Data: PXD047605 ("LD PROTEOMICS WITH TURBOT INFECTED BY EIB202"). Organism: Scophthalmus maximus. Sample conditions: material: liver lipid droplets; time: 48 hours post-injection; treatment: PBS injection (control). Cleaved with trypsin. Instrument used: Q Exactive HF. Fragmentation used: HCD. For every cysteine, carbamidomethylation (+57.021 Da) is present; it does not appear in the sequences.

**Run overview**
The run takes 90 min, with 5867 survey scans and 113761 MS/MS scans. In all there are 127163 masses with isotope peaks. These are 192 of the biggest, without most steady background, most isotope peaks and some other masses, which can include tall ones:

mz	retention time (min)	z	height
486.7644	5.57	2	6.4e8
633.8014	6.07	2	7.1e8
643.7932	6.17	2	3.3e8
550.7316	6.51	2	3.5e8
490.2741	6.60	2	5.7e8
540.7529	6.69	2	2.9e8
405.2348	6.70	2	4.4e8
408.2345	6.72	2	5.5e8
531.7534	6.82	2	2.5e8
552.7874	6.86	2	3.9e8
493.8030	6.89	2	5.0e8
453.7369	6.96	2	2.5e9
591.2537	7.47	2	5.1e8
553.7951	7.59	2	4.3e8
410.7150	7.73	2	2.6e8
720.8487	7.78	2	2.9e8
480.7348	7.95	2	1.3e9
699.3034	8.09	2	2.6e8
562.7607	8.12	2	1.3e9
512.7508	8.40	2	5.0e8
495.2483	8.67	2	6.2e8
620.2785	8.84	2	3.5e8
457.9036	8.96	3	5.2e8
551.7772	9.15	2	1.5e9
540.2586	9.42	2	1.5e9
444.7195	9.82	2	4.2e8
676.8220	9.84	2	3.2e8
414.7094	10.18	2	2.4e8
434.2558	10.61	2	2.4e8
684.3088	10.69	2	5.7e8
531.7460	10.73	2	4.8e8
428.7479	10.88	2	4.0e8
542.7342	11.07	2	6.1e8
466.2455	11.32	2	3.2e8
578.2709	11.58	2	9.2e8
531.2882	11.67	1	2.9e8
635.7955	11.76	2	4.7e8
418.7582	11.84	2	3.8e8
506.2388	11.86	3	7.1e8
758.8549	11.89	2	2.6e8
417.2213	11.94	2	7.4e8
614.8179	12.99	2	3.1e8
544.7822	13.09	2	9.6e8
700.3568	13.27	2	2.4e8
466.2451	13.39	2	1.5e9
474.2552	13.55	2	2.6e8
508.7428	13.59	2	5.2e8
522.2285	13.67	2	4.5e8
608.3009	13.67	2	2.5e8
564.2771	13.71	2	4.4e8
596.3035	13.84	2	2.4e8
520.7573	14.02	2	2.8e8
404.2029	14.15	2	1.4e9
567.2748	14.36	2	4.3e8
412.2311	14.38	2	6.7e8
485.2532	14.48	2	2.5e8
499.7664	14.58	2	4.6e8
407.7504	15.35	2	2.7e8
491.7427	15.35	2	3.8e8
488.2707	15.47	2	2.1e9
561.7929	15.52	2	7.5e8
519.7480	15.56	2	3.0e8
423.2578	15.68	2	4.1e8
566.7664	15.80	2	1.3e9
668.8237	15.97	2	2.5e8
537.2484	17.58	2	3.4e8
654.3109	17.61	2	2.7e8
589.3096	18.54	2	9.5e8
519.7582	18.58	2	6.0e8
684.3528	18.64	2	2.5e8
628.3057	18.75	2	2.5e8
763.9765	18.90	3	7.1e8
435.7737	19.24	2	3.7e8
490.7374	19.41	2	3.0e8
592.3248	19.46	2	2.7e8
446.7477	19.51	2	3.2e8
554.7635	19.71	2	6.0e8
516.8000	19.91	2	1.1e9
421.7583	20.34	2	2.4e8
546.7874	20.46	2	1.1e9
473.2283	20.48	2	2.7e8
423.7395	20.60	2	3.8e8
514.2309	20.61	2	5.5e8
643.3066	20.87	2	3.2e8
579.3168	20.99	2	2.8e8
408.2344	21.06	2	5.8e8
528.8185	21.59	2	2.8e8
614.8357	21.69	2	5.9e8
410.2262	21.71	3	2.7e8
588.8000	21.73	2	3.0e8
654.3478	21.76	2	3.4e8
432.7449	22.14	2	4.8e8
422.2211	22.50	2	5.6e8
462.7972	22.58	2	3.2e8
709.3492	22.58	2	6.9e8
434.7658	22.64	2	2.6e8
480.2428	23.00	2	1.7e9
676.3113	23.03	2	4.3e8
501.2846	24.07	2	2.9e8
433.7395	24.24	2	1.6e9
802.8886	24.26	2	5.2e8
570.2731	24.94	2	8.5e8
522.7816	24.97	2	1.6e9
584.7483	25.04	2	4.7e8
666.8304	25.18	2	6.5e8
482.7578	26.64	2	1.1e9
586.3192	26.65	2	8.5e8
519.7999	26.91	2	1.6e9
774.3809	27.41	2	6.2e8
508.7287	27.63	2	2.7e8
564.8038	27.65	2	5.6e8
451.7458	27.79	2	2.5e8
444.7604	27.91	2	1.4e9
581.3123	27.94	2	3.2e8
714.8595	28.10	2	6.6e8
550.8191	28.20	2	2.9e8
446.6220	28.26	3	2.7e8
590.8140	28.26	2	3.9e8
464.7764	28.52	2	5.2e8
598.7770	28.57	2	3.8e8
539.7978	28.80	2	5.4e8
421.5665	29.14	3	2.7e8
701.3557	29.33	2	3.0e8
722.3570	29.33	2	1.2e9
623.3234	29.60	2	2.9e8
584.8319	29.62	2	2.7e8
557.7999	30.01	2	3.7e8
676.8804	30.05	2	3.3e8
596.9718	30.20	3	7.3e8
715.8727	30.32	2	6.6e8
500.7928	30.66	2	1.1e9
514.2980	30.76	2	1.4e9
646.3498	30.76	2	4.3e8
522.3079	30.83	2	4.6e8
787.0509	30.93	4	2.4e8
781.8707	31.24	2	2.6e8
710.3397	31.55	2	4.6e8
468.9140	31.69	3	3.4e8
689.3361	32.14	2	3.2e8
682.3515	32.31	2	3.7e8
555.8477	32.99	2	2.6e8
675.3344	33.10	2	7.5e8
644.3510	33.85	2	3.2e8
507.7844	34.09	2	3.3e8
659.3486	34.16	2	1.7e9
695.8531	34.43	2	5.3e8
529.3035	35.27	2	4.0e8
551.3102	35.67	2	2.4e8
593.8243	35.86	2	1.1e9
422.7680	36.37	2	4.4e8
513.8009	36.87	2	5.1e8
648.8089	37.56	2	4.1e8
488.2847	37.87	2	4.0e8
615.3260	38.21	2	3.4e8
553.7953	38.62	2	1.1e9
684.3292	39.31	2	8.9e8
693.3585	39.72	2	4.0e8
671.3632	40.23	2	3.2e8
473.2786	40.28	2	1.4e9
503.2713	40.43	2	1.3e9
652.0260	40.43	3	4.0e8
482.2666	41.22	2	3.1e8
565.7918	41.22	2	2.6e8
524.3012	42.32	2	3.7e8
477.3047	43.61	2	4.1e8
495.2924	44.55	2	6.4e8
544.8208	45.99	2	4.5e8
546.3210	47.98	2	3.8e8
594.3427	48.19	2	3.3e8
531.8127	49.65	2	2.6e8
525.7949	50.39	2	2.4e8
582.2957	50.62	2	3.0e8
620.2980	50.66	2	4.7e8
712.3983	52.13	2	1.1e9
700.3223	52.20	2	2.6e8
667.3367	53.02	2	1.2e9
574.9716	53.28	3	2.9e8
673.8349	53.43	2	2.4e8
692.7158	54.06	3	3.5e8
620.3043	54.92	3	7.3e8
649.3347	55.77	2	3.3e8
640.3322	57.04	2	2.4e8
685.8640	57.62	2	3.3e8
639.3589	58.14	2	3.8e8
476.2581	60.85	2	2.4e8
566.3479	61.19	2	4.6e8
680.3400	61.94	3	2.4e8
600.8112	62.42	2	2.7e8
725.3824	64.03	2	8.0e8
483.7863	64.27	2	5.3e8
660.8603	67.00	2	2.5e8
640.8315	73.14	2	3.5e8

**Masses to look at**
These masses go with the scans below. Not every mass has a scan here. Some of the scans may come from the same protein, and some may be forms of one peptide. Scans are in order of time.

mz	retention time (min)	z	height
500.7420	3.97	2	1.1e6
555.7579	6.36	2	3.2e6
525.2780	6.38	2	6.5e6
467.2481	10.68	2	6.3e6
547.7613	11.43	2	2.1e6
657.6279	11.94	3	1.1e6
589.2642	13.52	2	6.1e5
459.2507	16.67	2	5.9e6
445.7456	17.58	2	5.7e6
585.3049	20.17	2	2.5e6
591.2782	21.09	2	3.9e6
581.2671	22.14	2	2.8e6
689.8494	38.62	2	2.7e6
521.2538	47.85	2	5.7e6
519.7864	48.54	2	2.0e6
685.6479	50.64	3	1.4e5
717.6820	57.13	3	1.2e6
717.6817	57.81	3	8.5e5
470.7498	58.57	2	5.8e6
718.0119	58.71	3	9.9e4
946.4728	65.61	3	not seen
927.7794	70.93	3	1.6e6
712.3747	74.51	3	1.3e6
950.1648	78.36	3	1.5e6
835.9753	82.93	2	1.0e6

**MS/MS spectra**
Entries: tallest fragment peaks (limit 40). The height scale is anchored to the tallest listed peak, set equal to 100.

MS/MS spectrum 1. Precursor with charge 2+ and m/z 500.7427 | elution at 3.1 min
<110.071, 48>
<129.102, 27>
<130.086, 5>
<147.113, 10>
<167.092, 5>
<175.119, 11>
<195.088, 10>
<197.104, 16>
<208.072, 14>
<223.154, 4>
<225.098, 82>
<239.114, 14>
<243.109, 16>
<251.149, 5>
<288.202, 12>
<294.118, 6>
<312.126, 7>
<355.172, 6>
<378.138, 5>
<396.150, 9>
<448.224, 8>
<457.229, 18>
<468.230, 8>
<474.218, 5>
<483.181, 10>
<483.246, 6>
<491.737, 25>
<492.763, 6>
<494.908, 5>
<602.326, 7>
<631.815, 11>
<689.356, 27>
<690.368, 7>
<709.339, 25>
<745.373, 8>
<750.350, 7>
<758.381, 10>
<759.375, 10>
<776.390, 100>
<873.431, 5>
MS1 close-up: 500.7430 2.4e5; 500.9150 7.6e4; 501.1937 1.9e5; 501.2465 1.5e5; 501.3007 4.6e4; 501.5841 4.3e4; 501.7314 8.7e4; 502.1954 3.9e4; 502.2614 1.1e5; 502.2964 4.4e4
Interpretation: unknown

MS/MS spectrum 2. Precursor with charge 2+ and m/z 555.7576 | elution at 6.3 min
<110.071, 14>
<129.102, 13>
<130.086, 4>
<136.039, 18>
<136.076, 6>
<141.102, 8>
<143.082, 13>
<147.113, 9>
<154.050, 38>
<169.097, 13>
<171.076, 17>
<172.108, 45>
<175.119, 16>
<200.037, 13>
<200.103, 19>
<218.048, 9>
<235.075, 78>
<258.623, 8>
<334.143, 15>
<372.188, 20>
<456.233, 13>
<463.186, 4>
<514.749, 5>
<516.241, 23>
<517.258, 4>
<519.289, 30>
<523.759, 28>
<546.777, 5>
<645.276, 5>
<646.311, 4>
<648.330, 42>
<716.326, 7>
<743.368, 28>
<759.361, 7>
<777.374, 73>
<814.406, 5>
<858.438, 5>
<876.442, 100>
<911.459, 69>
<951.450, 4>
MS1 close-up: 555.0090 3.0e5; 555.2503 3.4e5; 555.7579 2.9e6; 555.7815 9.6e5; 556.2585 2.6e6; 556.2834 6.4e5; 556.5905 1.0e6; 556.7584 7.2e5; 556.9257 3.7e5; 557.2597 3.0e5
Interpretation: SM[+15.9949]VEEGSSLR
Estimated confidence: 0.99
Close rivals: none in contention
Marked peaks:
ion	m/z
b2-CH4SO	171.076
y1	175.119
b2	235.075
b3	334.143
b4	463.186
y5	519.289
parent-CH4SO^2	523.759
y6	648.330
y7-H2O	759.361
y7	777.374
y8-H2O	858.438
y8	876.442

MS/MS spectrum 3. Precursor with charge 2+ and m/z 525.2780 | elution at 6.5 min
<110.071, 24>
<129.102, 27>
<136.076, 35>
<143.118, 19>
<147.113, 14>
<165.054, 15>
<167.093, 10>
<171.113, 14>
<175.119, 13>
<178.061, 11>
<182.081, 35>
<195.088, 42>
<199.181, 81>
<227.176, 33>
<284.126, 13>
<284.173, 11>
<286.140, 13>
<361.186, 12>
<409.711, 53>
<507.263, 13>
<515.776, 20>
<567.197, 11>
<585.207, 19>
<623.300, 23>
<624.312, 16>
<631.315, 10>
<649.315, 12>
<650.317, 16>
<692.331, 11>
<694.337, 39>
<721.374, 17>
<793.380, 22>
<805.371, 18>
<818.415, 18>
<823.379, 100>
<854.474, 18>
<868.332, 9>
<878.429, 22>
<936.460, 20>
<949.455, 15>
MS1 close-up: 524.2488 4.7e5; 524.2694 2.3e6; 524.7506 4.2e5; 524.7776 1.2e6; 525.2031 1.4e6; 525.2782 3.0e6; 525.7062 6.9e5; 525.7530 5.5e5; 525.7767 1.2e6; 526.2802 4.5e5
Interpretation: LLEASSQSSK
Estimated confidence: 0.99
Close rivals: none in contention
Marked peaks:
ion	m/z
y1-H2O	129.102
y1	147.113
a2	199.181
b2	227.176
y6	623.300
y7	694.337
y8-H2O	805.371
y8	823.379
y9	936.460

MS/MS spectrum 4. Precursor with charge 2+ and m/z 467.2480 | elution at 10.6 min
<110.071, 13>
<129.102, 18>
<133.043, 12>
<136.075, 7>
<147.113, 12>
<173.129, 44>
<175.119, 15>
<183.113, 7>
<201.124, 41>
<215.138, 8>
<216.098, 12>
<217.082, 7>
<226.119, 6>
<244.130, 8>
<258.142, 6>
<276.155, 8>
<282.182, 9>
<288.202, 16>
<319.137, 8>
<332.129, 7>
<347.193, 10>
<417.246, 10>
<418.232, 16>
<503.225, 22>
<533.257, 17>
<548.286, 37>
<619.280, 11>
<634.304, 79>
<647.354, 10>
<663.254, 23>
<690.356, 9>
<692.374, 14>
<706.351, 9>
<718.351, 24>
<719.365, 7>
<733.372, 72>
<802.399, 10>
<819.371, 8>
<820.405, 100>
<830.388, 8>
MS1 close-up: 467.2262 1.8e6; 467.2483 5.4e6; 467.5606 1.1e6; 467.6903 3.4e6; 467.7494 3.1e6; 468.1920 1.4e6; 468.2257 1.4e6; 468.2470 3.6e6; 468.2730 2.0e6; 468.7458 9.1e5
Interpretation: LSVTDAAEK
Estimated confidence: 0.99
Close rivals: none in contention
Marked peaks:
ion	m/z
y1-H2O	129.102
y1	147.113
a2	173.129
b2-H2O	183.113
b2	201.124
int. TD	217.082
y2-H2O	258.142
y2	276.155
b3-H2O	282.182
y3	347.193
y4	418.232
y5	533.257
y6	634.304
y7	733.372
y8-H2O	802.399
y8	820.405

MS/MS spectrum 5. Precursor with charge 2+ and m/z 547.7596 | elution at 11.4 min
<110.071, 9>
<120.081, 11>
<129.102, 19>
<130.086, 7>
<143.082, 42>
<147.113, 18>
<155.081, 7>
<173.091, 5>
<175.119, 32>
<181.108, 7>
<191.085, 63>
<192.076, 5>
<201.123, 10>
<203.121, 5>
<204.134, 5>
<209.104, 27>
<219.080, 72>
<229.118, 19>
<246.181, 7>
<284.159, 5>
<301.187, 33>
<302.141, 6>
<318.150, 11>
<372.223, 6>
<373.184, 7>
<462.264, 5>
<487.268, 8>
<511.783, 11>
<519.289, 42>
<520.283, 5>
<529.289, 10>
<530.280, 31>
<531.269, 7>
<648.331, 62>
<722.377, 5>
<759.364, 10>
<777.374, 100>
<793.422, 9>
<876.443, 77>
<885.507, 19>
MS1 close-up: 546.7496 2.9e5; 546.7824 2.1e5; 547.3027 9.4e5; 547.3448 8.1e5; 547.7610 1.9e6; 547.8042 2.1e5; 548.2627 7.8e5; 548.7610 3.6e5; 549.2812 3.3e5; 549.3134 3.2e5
Against scan 2, the neutral mass is about 16.00 Da lighter. The peaks in common include that scan's y1, y5, y6, y7 and y8. Shifted by that mass: scan 2's b2 to 219.080, b3 to 318.150.
Interpretation: SMVEEGSSLR
Estimated confidence: 0.99
Close rivals: none in contention
Marked peaks:
ion	m/z
y1	175.119
a2	191.085
int. SL	201.123
b2	219.080
int. VE	229.118
b3	318.150
y4	462.264
y5	519.289
y6	648.331
y7-H2O	759.364
y7	777.374
y8	876.443
Probable second peptide in the scan: AHGLETLAPGK (2+, m/z 547.30): y1 147.113, y2 204.134, b2 209.104, y3 301.187, y4 372.223, b8 793.422, y9 885.507

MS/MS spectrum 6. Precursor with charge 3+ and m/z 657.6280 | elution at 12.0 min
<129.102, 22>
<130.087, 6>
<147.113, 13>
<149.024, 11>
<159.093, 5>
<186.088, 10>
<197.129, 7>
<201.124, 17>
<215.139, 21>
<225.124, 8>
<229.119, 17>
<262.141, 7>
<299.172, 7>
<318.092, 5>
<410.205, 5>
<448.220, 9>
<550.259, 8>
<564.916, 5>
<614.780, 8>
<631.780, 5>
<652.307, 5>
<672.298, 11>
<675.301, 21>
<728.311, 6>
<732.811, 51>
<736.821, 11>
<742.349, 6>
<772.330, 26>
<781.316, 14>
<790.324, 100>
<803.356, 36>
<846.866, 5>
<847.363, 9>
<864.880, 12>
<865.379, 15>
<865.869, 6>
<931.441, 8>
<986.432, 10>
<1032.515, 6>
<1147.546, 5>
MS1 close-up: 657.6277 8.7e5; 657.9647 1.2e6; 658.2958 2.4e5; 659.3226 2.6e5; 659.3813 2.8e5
Interpretation: ELGQAEDELDESHNQTR
Estimated confidence: 0.99
Close rivals: none in contention
Marked peaks:
ion	m/z
a2	215.139
b2-H2O	225.124
int. LGQ	299.172
b4-H2O	410.205
y9^2	550.259
y10^2	614.780
y11^2	672.298
y12-NH3^2	728.311
y12^2	736.821
y6	742.349
y13^2	772.330
y15^2	864.880
y15^2 iso1	865.379
y8	986.432

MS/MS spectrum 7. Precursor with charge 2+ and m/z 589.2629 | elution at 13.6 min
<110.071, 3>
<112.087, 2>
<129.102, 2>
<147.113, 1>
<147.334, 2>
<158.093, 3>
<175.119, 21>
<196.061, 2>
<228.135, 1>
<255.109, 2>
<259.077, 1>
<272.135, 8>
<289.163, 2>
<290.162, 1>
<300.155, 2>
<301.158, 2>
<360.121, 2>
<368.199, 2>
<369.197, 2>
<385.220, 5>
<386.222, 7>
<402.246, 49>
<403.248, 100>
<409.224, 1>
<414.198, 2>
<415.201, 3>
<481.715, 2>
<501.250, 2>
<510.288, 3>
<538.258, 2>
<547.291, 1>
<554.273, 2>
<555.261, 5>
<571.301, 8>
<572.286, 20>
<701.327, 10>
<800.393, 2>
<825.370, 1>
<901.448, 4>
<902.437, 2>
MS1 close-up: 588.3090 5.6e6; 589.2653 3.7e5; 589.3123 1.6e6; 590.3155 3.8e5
Interpretation: EM[+15.9949]TVYEAYR
Estimated confidence: 0.99
Close rivals: none in contention
Marked peaks:
ion	m/z
imm(R-NH3)	112.087
y1-NH3	158.093
y1	175.119
b2-H2O	259.077
b3-H2O	360.121
y3	409.224
y4	538.258
y5	701.327
y6	800.393
y7	901.448

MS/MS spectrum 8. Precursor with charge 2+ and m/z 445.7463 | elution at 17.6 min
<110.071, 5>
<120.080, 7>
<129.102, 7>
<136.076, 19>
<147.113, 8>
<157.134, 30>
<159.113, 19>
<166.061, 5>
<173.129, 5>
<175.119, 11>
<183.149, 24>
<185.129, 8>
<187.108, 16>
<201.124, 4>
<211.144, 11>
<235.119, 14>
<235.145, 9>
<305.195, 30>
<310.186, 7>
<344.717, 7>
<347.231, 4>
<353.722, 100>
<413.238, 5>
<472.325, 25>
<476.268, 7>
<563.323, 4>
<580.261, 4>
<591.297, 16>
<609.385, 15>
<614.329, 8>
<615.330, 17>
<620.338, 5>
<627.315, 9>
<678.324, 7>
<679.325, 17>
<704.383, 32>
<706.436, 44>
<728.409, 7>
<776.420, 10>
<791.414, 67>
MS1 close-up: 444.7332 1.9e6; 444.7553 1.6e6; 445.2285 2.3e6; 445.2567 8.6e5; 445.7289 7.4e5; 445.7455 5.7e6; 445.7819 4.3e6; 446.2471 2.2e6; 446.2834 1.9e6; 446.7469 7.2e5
Interpretation: VSLDESIK
Estimated confidence: 0.99
Close rivals: none in contention
Marked peaks:
ion	m/z
y1-H2O	129.102
y1	147.113
a2	159.113
b2	187.108
y3	347.231
y4	476.268
y5	591.297
y6	704.383
y7	791.414

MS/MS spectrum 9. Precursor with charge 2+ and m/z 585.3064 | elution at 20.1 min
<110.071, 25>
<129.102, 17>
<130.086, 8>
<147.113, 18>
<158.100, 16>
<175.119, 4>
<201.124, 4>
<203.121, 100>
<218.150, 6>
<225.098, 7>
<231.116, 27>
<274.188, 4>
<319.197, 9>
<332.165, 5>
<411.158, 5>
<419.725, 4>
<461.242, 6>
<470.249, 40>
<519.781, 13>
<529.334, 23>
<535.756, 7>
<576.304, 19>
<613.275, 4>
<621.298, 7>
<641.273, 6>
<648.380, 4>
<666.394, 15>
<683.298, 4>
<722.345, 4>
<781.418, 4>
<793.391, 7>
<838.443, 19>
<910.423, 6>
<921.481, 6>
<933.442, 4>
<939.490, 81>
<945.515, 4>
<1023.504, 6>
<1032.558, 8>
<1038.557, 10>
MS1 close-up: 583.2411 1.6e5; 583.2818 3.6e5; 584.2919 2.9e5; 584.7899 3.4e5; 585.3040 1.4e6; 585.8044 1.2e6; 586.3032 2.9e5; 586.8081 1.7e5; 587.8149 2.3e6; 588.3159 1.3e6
Interpretation: HSELSELNLK
Estimated confidence: 0.90
Close rivals: none in contention
Marked peaks:
ion	m/z
imm(H)	110.071
y1-H2O	129.102
y1-NH3	130.086
y1	147.113
b2	225.098
parent-H2O^2	576.304
b6	683.298
b8	910.423
y8	945.515
b9	1023.504
y9	1032.558

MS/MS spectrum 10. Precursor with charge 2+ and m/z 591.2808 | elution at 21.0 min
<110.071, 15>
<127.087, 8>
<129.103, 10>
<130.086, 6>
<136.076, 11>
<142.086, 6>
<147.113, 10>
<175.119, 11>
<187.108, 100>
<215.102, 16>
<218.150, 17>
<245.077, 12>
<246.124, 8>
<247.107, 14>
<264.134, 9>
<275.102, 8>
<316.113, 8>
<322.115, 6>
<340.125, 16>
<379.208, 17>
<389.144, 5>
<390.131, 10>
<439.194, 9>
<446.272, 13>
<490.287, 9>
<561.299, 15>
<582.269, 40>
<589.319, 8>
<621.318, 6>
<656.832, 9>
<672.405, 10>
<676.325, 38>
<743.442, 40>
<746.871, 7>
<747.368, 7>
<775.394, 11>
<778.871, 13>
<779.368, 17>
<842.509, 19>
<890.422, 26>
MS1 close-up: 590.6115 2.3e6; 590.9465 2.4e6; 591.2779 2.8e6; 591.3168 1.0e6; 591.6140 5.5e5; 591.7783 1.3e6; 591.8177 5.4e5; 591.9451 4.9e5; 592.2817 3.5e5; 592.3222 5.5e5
Interpretation: QYDVDDALSR
Estimated confidence: 0.90
Close rivals: none in contention
Marked peaks:
ion	m/z
imm(Y)	136.076
y1	175.119
a2	264.134
b2-NH3	275.102
b3-H2O	389.144
b3-NH3	390.131
y4	446.272
y5	561.299
parent-H2O^2	582.269
y6	676.325
y7	775.394
y8	890.422

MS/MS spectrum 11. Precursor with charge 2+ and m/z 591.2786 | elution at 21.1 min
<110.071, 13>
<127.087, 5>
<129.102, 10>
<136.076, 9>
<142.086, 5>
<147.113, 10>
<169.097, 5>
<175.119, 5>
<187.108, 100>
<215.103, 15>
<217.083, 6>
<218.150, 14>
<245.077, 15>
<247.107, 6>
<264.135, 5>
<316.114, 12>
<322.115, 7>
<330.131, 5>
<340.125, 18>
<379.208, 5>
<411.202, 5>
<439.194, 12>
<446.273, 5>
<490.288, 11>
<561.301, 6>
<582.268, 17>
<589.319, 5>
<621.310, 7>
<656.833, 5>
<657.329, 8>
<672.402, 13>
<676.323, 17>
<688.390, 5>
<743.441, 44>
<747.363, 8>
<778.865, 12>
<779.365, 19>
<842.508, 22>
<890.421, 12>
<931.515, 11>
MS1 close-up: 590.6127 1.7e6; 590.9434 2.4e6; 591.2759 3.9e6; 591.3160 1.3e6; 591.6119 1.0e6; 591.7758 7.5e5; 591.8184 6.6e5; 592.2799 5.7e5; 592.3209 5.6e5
Same precursor as scan 10 and at about the same time. The peaks in common include scan 10's y1, y4, y5, y6 and y8.
Interpretation: QYDVDDALSR
Estimated confidence: 0.90
Close rivals: none in contention
Marked peaks:
ion	m/z
imm(Y)	136.076
y1	175.119
a2	264.135
y4	446.273
y5	561.301
parent-H2O^2	582.268
y6	676.323
y8	890.421

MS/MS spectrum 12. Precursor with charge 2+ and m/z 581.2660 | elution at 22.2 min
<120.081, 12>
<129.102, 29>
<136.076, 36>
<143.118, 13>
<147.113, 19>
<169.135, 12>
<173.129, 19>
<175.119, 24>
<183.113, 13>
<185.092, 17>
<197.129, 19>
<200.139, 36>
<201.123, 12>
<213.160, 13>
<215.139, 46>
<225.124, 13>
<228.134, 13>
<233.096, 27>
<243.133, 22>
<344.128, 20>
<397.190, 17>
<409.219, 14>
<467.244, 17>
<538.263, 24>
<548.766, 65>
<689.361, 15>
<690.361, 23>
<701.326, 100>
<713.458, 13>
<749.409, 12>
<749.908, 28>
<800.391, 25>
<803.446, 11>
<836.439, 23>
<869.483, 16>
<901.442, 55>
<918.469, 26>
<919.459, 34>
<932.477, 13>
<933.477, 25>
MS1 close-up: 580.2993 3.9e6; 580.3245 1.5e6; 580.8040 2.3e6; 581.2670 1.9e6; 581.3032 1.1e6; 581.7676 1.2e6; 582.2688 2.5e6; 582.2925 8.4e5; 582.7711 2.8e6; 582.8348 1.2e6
Relative to scan 7, this peptide measures about 15.99 Da lighter. Shared peaks include scan 7's y1, y3, y4, y5, y6 and y7.
Interpretation: EMTVYEAYR
Estimated confidence: 0.99
Close rivals: none in contention
Marked peaks:
ion	m/z
imm(Y)	136.076
y1	175.119
a2	233.096
b3-H2O	344.128
y3	409.219
y4	538.263
y5	701.326
y6	800.391
y7	901.442

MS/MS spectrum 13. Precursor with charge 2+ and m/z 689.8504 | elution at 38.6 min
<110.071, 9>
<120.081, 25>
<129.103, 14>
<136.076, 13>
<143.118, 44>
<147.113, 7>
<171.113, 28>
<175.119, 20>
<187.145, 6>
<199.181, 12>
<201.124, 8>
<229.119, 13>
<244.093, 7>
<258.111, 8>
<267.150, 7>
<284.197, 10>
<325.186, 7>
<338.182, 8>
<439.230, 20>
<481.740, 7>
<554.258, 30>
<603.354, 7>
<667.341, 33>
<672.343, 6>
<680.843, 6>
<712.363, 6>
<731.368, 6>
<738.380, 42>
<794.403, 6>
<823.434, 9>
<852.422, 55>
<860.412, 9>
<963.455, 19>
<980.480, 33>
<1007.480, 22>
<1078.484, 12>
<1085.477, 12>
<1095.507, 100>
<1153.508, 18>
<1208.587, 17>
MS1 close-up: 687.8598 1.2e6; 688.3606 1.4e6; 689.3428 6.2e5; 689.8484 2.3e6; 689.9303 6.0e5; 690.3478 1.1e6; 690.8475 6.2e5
Interpretation: GLIDQNALDTYR
Estimated confidence: 0.99
Close rivals: none in contention
Marked peaks:
ion	m/z
imm(Y)	136.076
a2	143.118
b2	171.113
y1	175.119
int. ID-CO	201.124
int. ID	229.119
int. DQ	244.093
b3	284.197
y2	338.182
y3	439.230
y8-H2O^2	481.740
y4	554.258
y5	667.341
parent-H2O^2	680.843
b7	712.363
y6	738.380
y7	852.422
y8-NH3	963.455
y8	980.480
y9-NH3	1078.484
y9	1095.507
y10	1208.587

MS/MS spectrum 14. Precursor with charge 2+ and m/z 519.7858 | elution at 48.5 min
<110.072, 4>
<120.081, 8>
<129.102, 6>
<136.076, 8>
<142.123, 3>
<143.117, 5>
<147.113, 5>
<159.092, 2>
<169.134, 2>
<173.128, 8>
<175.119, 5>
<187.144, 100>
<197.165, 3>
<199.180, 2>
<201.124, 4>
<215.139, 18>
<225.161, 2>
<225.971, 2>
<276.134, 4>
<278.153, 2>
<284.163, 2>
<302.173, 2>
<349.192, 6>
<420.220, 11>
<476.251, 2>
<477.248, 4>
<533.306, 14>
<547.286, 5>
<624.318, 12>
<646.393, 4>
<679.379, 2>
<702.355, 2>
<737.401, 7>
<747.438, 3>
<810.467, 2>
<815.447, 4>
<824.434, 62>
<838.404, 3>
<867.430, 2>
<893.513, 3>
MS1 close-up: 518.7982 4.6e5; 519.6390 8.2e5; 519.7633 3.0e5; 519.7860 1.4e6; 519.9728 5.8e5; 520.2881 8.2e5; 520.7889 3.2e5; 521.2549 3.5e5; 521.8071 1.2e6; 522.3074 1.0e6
Interpretation: TISLFQAMK
Estimated confidence: 0.99
Close rivals: none in contention
Marked peaks:
ion	m/z
imm(F)	120.081
y1-H2O	129.102
y1	147.113
int. IS-CO	173.128
a2	187.144
int. IS	201.124
b2	215.139
int. FQ	276.134
y2	278.153
b3-H2O	284.163
b3	302.173
y3	349.192
int. SLFQ	476.251
y4	477.248
y5	624.318
y6	737.401
y7	824.434

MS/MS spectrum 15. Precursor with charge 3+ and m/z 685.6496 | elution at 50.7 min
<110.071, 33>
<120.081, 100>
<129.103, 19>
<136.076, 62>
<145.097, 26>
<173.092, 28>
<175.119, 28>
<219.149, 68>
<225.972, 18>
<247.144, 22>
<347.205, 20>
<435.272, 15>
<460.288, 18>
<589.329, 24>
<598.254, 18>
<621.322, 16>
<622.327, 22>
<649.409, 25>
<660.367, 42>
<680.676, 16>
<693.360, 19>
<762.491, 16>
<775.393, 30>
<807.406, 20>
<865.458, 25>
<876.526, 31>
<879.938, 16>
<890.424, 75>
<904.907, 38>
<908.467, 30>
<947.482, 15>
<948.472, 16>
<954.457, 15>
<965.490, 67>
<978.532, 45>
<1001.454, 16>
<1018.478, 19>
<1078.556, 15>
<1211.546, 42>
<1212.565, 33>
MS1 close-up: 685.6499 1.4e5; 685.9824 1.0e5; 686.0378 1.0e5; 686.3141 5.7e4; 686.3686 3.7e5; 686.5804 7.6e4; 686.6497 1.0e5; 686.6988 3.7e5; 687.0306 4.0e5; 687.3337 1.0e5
Interpretation: FVTTEHEPCFDAADFIR
Estimated confidence: 0.90
Close rivals: none in contention
Marked peaks:
ion	m/z
imm(H)	110.071
imm(F)	120.081
y1	175.119
a2	219.149
b2	247.144
y3	435.272
y7	807.406
y15^2	904.907
y8	954.457
y10	1211.546

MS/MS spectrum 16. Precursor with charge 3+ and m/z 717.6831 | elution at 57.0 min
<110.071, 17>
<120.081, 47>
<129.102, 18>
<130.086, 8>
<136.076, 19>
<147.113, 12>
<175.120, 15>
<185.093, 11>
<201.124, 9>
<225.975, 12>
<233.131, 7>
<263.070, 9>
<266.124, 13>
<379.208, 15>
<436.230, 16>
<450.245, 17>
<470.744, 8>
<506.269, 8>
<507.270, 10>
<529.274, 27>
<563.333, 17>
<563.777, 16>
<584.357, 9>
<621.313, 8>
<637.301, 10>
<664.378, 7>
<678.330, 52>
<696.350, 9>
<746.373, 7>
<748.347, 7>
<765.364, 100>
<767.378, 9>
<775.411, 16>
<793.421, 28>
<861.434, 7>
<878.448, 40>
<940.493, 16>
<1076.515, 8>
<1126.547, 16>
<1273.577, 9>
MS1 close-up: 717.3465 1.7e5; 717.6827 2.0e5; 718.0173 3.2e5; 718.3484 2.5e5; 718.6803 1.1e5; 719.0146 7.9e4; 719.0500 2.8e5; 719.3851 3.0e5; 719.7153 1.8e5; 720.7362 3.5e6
Interpretation: AGHLAITEFADM[+15.9949]LSGNAGGFR
Estimated confidence: 0.99
Close rivals: none in contention
Marked peaks:
ion	m/z
imm(H)	110.071
imm(F)	120.081
y1	175.120
int. LS	201.124
int. DM[+15.9949]	263.070
b3	266.124
b4	379.208
y4	436.230
b5	450.245
b9^2	470.744
b10^2	506.269
y5	507.270
b6	563.333
b11^2	563.777
y6	621.313
b12^2	637.301
b7	664.378
y7	678.330
parent-CH4SO^3	696.350
y8-NH3	748.347
y8	765.364
b8-H2O	775.411
b8	793.421
y9-NH3	861.434
y9	878.448
b9	940.493
y11-CH4SO	1076.515
b11	1126.547
b12	1273.577

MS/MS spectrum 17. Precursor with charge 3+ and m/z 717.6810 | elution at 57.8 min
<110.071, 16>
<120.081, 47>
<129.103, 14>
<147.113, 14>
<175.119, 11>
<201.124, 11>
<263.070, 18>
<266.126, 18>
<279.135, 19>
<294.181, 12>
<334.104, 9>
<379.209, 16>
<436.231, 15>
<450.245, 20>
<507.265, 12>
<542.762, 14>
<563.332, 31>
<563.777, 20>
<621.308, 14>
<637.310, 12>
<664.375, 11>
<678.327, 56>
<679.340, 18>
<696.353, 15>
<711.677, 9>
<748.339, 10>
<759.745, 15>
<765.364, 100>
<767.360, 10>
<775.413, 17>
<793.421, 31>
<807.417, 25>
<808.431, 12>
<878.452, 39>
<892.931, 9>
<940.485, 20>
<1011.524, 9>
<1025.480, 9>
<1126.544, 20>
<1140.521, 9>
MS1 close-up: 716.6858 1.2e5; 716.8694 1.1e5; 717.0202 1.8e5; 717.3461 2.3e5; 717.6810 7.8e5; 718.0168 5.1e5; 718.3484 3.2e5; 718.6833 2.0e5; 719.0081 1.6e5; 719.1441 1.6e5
Same precursor as scan 16. Shared peaks include that scan's b12^2, y1, y4, y5, y6, y7, y8 and y9.
Interpretation: AGHLAITEFADM[+15.9949]LSGNAGGFR
Estimated confidence: 0.99
Close rivals: none in contention
Marked peaks:
ion	m/z
imm(H)	110.071
imm(F)	120.081
y1	175.119
int. LS	201.124
int. DM[+15.9949]	263.070
b3	266.126
int. ADM[+15.9949]	334.104
b4	379.209
y4	436.231
b5	450.245
y5	507.265
b6	563.332
b11^2	563.777
y6	621.308
b12^2	637.310
b7	664.375
y7	678.327
parent-H2O^3	711.677
y8-NH3	748.339
y8	765.364
b8-H2O	775.413
b8	793.421
y9	878.452
b9	940.485
b10	1011.524
y10	1025.480
b11	1126.544
y11	1140.521

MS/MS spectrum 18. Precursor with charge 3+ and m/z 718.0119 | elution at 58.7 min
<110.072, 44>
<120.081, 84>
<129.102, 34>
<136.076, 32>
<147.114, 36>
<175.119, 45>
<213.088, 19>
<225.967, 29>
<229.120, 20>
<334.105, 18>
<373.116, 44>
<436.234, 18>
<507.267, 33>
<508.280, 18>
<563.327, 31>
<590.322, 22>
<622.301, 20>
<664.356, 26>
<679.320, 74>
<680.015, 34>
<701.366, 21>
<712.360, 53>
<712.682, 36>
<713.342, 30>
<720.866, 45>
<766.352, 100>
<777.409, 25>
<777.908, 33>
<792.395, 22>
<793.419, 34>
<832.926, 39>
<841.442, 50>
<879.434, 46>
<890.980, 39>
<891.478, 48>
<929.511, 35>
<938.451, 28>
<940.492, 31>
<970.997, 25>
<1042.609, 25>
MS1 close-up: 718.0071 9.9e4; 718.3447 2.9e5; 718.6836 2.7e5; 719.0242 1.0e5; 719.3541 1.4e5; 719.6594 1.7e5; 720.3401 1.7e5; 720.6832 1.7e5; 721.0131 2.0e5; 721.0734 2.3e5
Relative to scan 16, this peptide measures about 0.99 Da heavier. Recurring here: scan 16's b6, b8, b9, y1, y4 and y5. Shifted by that mass: that scan's y6 to 622.301, y7 to 679.320, y8 to 766.352, y9 to 879.434.
Interpretation: AGHLAITEFADM[+15.9949]LSGN[+0.9840]AGGFR
Estimated confidence: 0.98
Close rivals: none in contention
Marked peaks:
ion	m/z
imm(H)	110.072
imm(F)	120.081
y1	175.119
int. ADM[+15.9949]	334.105
y4	436.234
y5	507.267
b6	563.327
y6	622.301
y7	679.320
y8	766.352
b8	793.419
y9	879.434
b9	940.492

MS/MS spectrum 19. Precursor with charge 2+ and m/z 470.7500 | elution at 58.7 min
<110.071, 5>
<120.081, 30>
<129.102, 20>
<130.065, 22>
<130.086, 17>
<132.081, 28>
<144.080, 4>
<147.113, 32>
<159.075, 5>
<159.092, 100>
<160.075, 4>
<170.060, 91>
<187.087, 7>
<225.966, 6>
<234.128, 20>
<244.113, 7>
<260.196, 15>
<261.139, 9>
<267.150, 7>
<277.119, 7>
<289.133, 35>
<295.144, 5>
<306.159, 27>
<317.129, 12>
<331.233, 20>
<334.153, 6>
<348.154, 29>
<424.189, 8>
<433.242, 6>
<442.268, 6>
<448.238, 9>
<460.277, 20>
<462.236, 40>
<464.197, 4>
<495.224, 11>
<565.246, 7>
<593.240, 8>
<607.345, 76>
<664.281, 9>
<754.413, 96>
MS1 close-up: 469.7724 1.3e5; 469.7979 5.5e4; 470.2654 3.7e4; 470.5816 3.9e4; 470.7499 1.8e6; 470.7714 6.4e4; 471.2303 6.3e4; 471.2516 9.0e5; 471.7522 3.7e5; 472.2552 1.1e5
Interpretation: WFFEALK
Estimated confidence: 0.99
Close rivals: none in contention
Marked peaks:
ion	m/z
imm(F)	120.081
y1-H2O	129.102
y1-NH3	130.086
y1	147.113
imm(W)	159.092
y2	260.196
int. FF-CO	267.150
int. FE	277.119
int. FF	295.144
a2	306.159
y3	331.233
b2	334.153
int. FEA	348.154
int. FFE	424.189
y4-H2O	442.268
y4	460.277
parent-NH3^2	462.236
int. FFEA	495.224
y5	607.345
y6	754.413

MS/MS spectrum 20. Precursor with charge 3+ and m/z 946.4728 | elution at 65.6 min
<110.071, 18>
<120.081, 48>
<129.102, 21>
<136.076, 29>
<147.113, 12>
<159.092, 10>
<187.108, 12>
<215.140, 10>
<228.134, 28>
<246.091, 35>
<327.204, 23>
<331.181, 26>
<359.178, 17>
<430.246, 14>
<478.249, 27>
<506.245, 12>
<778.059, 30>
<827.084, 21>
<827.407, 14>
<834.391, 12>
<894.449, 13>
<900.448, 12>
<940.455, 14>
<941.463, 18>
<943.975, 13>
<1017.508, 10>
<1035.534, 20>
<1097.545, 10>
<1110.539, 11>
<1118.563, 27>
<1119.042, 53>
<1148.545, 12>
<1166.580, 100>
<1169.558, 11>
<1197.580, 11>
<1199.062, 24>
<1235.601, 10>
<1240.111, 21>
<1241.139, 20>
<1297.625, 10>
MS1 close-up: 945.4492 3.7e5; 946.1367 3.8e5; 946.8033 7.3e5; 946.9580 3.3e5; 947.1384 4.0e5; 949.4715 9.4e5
Interpretation: GMGLFPSNFVSTNLHAEPETVAYVEK
Estimated confidence: 0.90
Close rivals: none in contention
Marked peaks:
ion	m/z
imm(H)	110.071
imm(F)	120.081
y1-H2O	129.102
imm(Y)	136.076
y1	147.113
int. VS	187.108
int. NL	228.134
b3	246.091
a4	331.181
b4	359.178
a5	478.249
b5	506.245
y16^2	894.449
parent-H2O^3	940.455
b18-H2O^2	941.463
y17^2	943.975
y18^2	1017.508
y9	1035.534
y21^2	1166.580
y11	1235.601
y22^2	1240.111

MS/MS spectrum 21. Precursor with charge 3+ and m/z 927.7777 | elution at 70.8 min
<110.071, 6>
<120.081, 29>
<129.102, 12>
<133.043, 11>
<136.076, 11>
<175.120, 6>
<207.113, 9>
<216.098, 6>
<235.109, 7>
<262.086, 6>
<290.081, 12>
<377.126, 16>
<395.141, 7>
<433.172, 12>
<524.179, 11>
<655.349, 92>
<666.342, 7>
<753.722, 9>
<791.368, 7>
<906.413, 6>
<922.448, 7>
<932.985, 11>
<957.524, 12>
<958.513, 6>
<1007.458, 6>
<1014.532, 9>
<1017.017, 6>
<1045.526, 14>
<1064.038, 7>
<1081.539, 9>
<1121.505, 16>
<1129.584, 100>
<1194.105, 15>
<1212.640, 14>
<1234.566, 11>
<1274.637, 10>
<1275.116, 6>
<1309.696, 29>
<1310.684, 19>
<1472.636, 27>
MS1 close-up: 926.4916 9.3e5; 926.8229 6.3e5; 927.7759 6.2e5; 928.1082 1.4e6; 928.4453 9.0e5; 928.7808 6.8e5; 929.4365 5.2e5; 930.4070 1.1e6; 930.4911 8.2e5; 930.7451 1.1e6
Interpretation: unassigned

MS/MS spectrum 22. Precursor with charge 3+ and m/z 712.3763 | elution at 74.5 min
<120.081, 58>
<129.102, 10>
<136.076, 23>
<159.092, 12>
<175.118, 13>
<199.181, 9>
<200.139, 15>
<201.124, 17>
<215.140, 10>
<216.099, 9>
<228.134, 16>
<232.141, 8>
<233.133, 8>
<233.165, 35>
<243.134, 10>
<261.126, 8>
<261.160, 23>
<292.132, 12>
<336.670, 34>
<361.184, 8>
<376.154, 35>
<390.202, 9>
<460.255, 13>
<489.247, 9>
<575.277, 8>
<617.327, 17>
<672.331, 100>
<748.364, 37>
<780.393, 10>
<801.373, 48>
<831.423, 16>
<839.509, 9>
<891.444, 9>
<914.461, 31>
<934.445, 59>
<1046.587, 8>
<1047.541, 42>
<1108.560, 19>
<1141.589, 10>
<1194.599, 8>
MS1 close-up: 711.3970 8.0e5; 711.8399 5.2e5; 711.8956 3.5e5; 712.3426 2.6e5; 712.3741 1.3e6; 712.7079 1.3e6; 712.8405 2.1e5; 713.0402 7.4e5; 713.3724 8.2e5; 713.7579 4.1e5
Interpretation: FLEVQYITGGLIEPDVEGR
Estimated confidence: 0.90
Close rivals: none in contention
Marked peaks:
ion	m/z
imm(F)	120.081
imm(Y)	136.076
y1	175.118
int. VQ-CO	200.139
int. IT	215.140
int. TGG	216.099
int. VQ	228.134
y2	232.141
a2	233.165
int. LE	243.134
b2	261.160
int. QY	292.132
y6^2	336.670
y3	361.184
b3	390.202
y4	460.255
y5	575.277
b5	617.327
y6	672.331
b6	780.393
y7	801.373
y8	914.461
b10	1108.560
y11	1141.589

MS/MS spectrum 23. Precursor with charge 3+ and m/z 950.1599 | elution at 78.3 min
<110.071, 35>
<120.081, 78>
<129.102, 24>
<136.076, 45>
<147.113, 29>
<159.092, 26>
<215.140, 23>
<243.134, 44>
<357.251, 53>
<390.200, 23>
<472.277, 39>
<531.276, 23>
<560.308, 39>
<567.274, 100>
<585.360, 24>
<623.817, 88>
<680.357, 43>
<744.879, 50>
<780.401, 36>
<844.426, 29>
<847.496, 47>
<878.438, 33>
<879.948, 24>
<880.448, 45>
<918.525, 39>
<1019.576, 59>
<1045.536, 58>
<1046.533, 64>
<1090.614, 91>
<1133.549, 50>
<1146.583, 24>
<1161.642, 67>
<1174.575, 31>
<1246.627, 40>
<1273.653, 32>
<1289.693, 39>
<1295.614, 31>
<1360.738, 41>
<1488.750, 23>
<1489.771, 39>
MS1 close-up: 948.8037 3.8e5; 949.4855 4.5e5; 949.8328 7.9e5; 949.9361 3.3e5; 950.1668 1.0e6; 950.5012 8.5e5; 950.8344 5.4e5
Interpretation: NM[+15.9949]IRPGTAFELLEAQAATAYVIDPIK
Estimated confidence: 0.90
Close rivals: none in contention
Marked peaks:
ion	m/z
imm(F)	120.081
y1-H2O	129.102
imm(Y)	136.076
y1	147.113
int. EL-CO	215.140
int. EL	243.134
y3	357.251
int. FEL	390.200
y4	472.277
b4	531.276
b10^2	567.274
y5	585.360
b11^2	623.817
b12^2	680.357
b13^2	744.879
b14^2	780.401
b15^2	844.426
y7	847.496
b16^2	879.948
b16^2 iso1	880.448
y8	918.525
y9	1019.576
y10	1090.614
b10	1133.549
y11	1161.642
b11	1246.627
y13	1360.738
b13	1488.750
y14	1489.771

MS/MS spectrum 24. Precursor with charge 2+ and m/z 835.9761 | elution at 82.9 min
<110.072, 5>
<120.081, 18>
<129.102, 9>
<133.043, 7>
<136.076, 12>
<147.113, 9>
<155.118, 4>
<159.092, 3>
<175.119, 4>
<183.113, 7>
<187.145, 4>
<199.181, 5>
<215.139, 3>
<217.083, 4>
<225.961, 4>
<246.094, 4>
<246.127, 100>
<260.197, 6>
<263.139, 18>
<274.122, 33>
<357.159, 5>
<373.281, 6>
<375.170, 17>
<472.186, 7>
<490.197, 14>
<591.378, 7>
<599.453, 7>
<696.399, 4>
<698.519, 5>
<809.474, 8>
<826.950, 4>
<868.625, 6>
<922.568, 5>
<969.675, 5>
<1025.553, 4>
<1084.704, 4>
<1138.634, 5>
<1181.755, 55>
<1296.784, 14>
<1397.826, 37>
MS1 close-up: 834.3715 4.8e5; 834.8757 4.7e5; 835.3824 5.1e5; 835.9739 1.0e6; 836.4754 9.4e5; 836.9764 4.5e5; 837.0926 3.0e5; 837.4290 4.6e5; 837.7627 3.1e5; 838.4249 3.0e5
Interpretation: CITDPDTGLVLLLLK
Estimated confidence: 0.99
Close rivals: none in contention
Marked peaks:
ion	m/z
y1-H2O	129.102
a1	133.043
y1	147.113
int. IT-CO	187.145
int. IT	215.139
int. TD	217.083
a2	246.127
y2	260.197
b2	274.122
b3-H2O	357.159
y3	373.281
b3	375.170
b4-H2O	472.186
b4	490.197
y11^2	591.378
y5	599.453
y6	698.519
y8	868.625
y9	969.675
y10	1084.704
y11	1181.755
y12	1296.784
y13	1397.826

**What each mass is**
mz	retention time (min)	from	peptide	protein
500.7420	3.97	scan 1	unassigned	-
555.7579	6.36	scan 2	SM[+15.9949]VEEGSSLR	Putative plectin-like (A0A2U9AZA5)
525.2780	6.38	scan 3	LLEASSQSSK	Putative plectin-like (A0A2U9AZA5)
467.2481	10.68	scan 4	LSVTDAAEK	Putative plectin-like (A0A2U9AZA5)
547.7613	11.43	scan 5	SMVEEGSSLR	Putative plectin-like (A0A2U9AZA5)
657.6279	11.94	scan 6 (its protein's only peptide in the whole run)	ELGQAEDELDESHNQTR	ccdc102a (rests on one peptide)
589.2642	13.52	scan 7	EM[+15.9949]TVYEAYR	Putative plectin-like (A0A2U9AZA5)
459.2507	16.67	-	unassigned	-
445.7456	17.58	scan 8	VSLDESIK	Putative plectin-like (A0A2U9AZA5)
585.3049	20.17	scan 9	HSELSELNLK	Putative signal transducing adapter molecule 2 (A0A2U9CCT8)
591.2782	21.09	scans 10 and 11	QYDVDDALSR	Putative plectin-like (A0A2U9AZA5)
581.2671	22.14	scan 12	EMTVYEAYR	Putative plectin-like (A0A2U9AZA5)
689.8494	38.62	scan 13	GLIDQNALDTYR	Putative plectin-like (A0A2U9AZA5)
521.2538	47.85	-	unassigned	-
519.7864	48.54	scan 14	TISLFQAMK	Putative plectin-like (A0A2U9AZA5)
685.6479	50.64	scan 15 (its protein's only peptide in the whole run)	FVTTEHEPCFDAADFIR	gatm (rests on one peptide)
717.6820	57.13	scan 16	AGHLAITEFADM[+15.9949]LSGNAGGFR	Putative plectin-like (A0A2U9AZA5)
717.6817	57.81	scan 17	AGHLAITEFADM[+15.9949]LSGNAGGFR	Putative plectin-like (A0A2U9AZA5)
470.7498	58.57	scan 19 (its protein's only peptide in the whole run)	WFFEALK	tlcd4b (rests on one peptide)
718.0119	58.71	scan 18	AGHLAITEFADM[+15.9949]LSGN[+0.9840]AGGFR	Putative plectin-like (A0A2U9AZA5)
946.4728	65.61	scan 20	GMGLFPSNFVSTNLHAEPETVAYVEK	Putative signal transducing adapter molecule 2 (A0A2U9CCT8)
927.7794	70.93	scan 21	unassigned	-
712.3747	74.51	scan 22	FLEVQYITGGLIEPDVEGR	Putative plectin-like (A0A2U9AZA5)
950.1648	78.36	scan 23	NM[+15.9949]IRPGTAFELLEAQAATAYVIDPIK	Putative plectin-like (A0A2U9AZA5)
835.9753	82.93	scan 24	CITDPDTGLVLLLLK	Putative plectin-like (A0A2U9AZA5)

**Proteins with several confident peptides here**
- Scans 2, 3, 4, 5, 7, 8, 10, 11, 12, 13, 14, 16, 17, 18, 22, 23 and 24: 12 peptides of Putative plectin-like (SMAX5B_009567, A0A2U9AZA5). These scans cover residues 3926-3951, 3992-4000, 4078-4092, 4121-4129, 4172-4214, 4305-4313, 4362-4388 and 4428-4447 of its 4507 residues.
- Scans 9 and 20: 2 peptides of Putative signal transducing adapter molecule 2 (SMAX5B_001110, A0A2U9CCT8). These scans cover residues 249-274 and 346-355 of its 566 residues.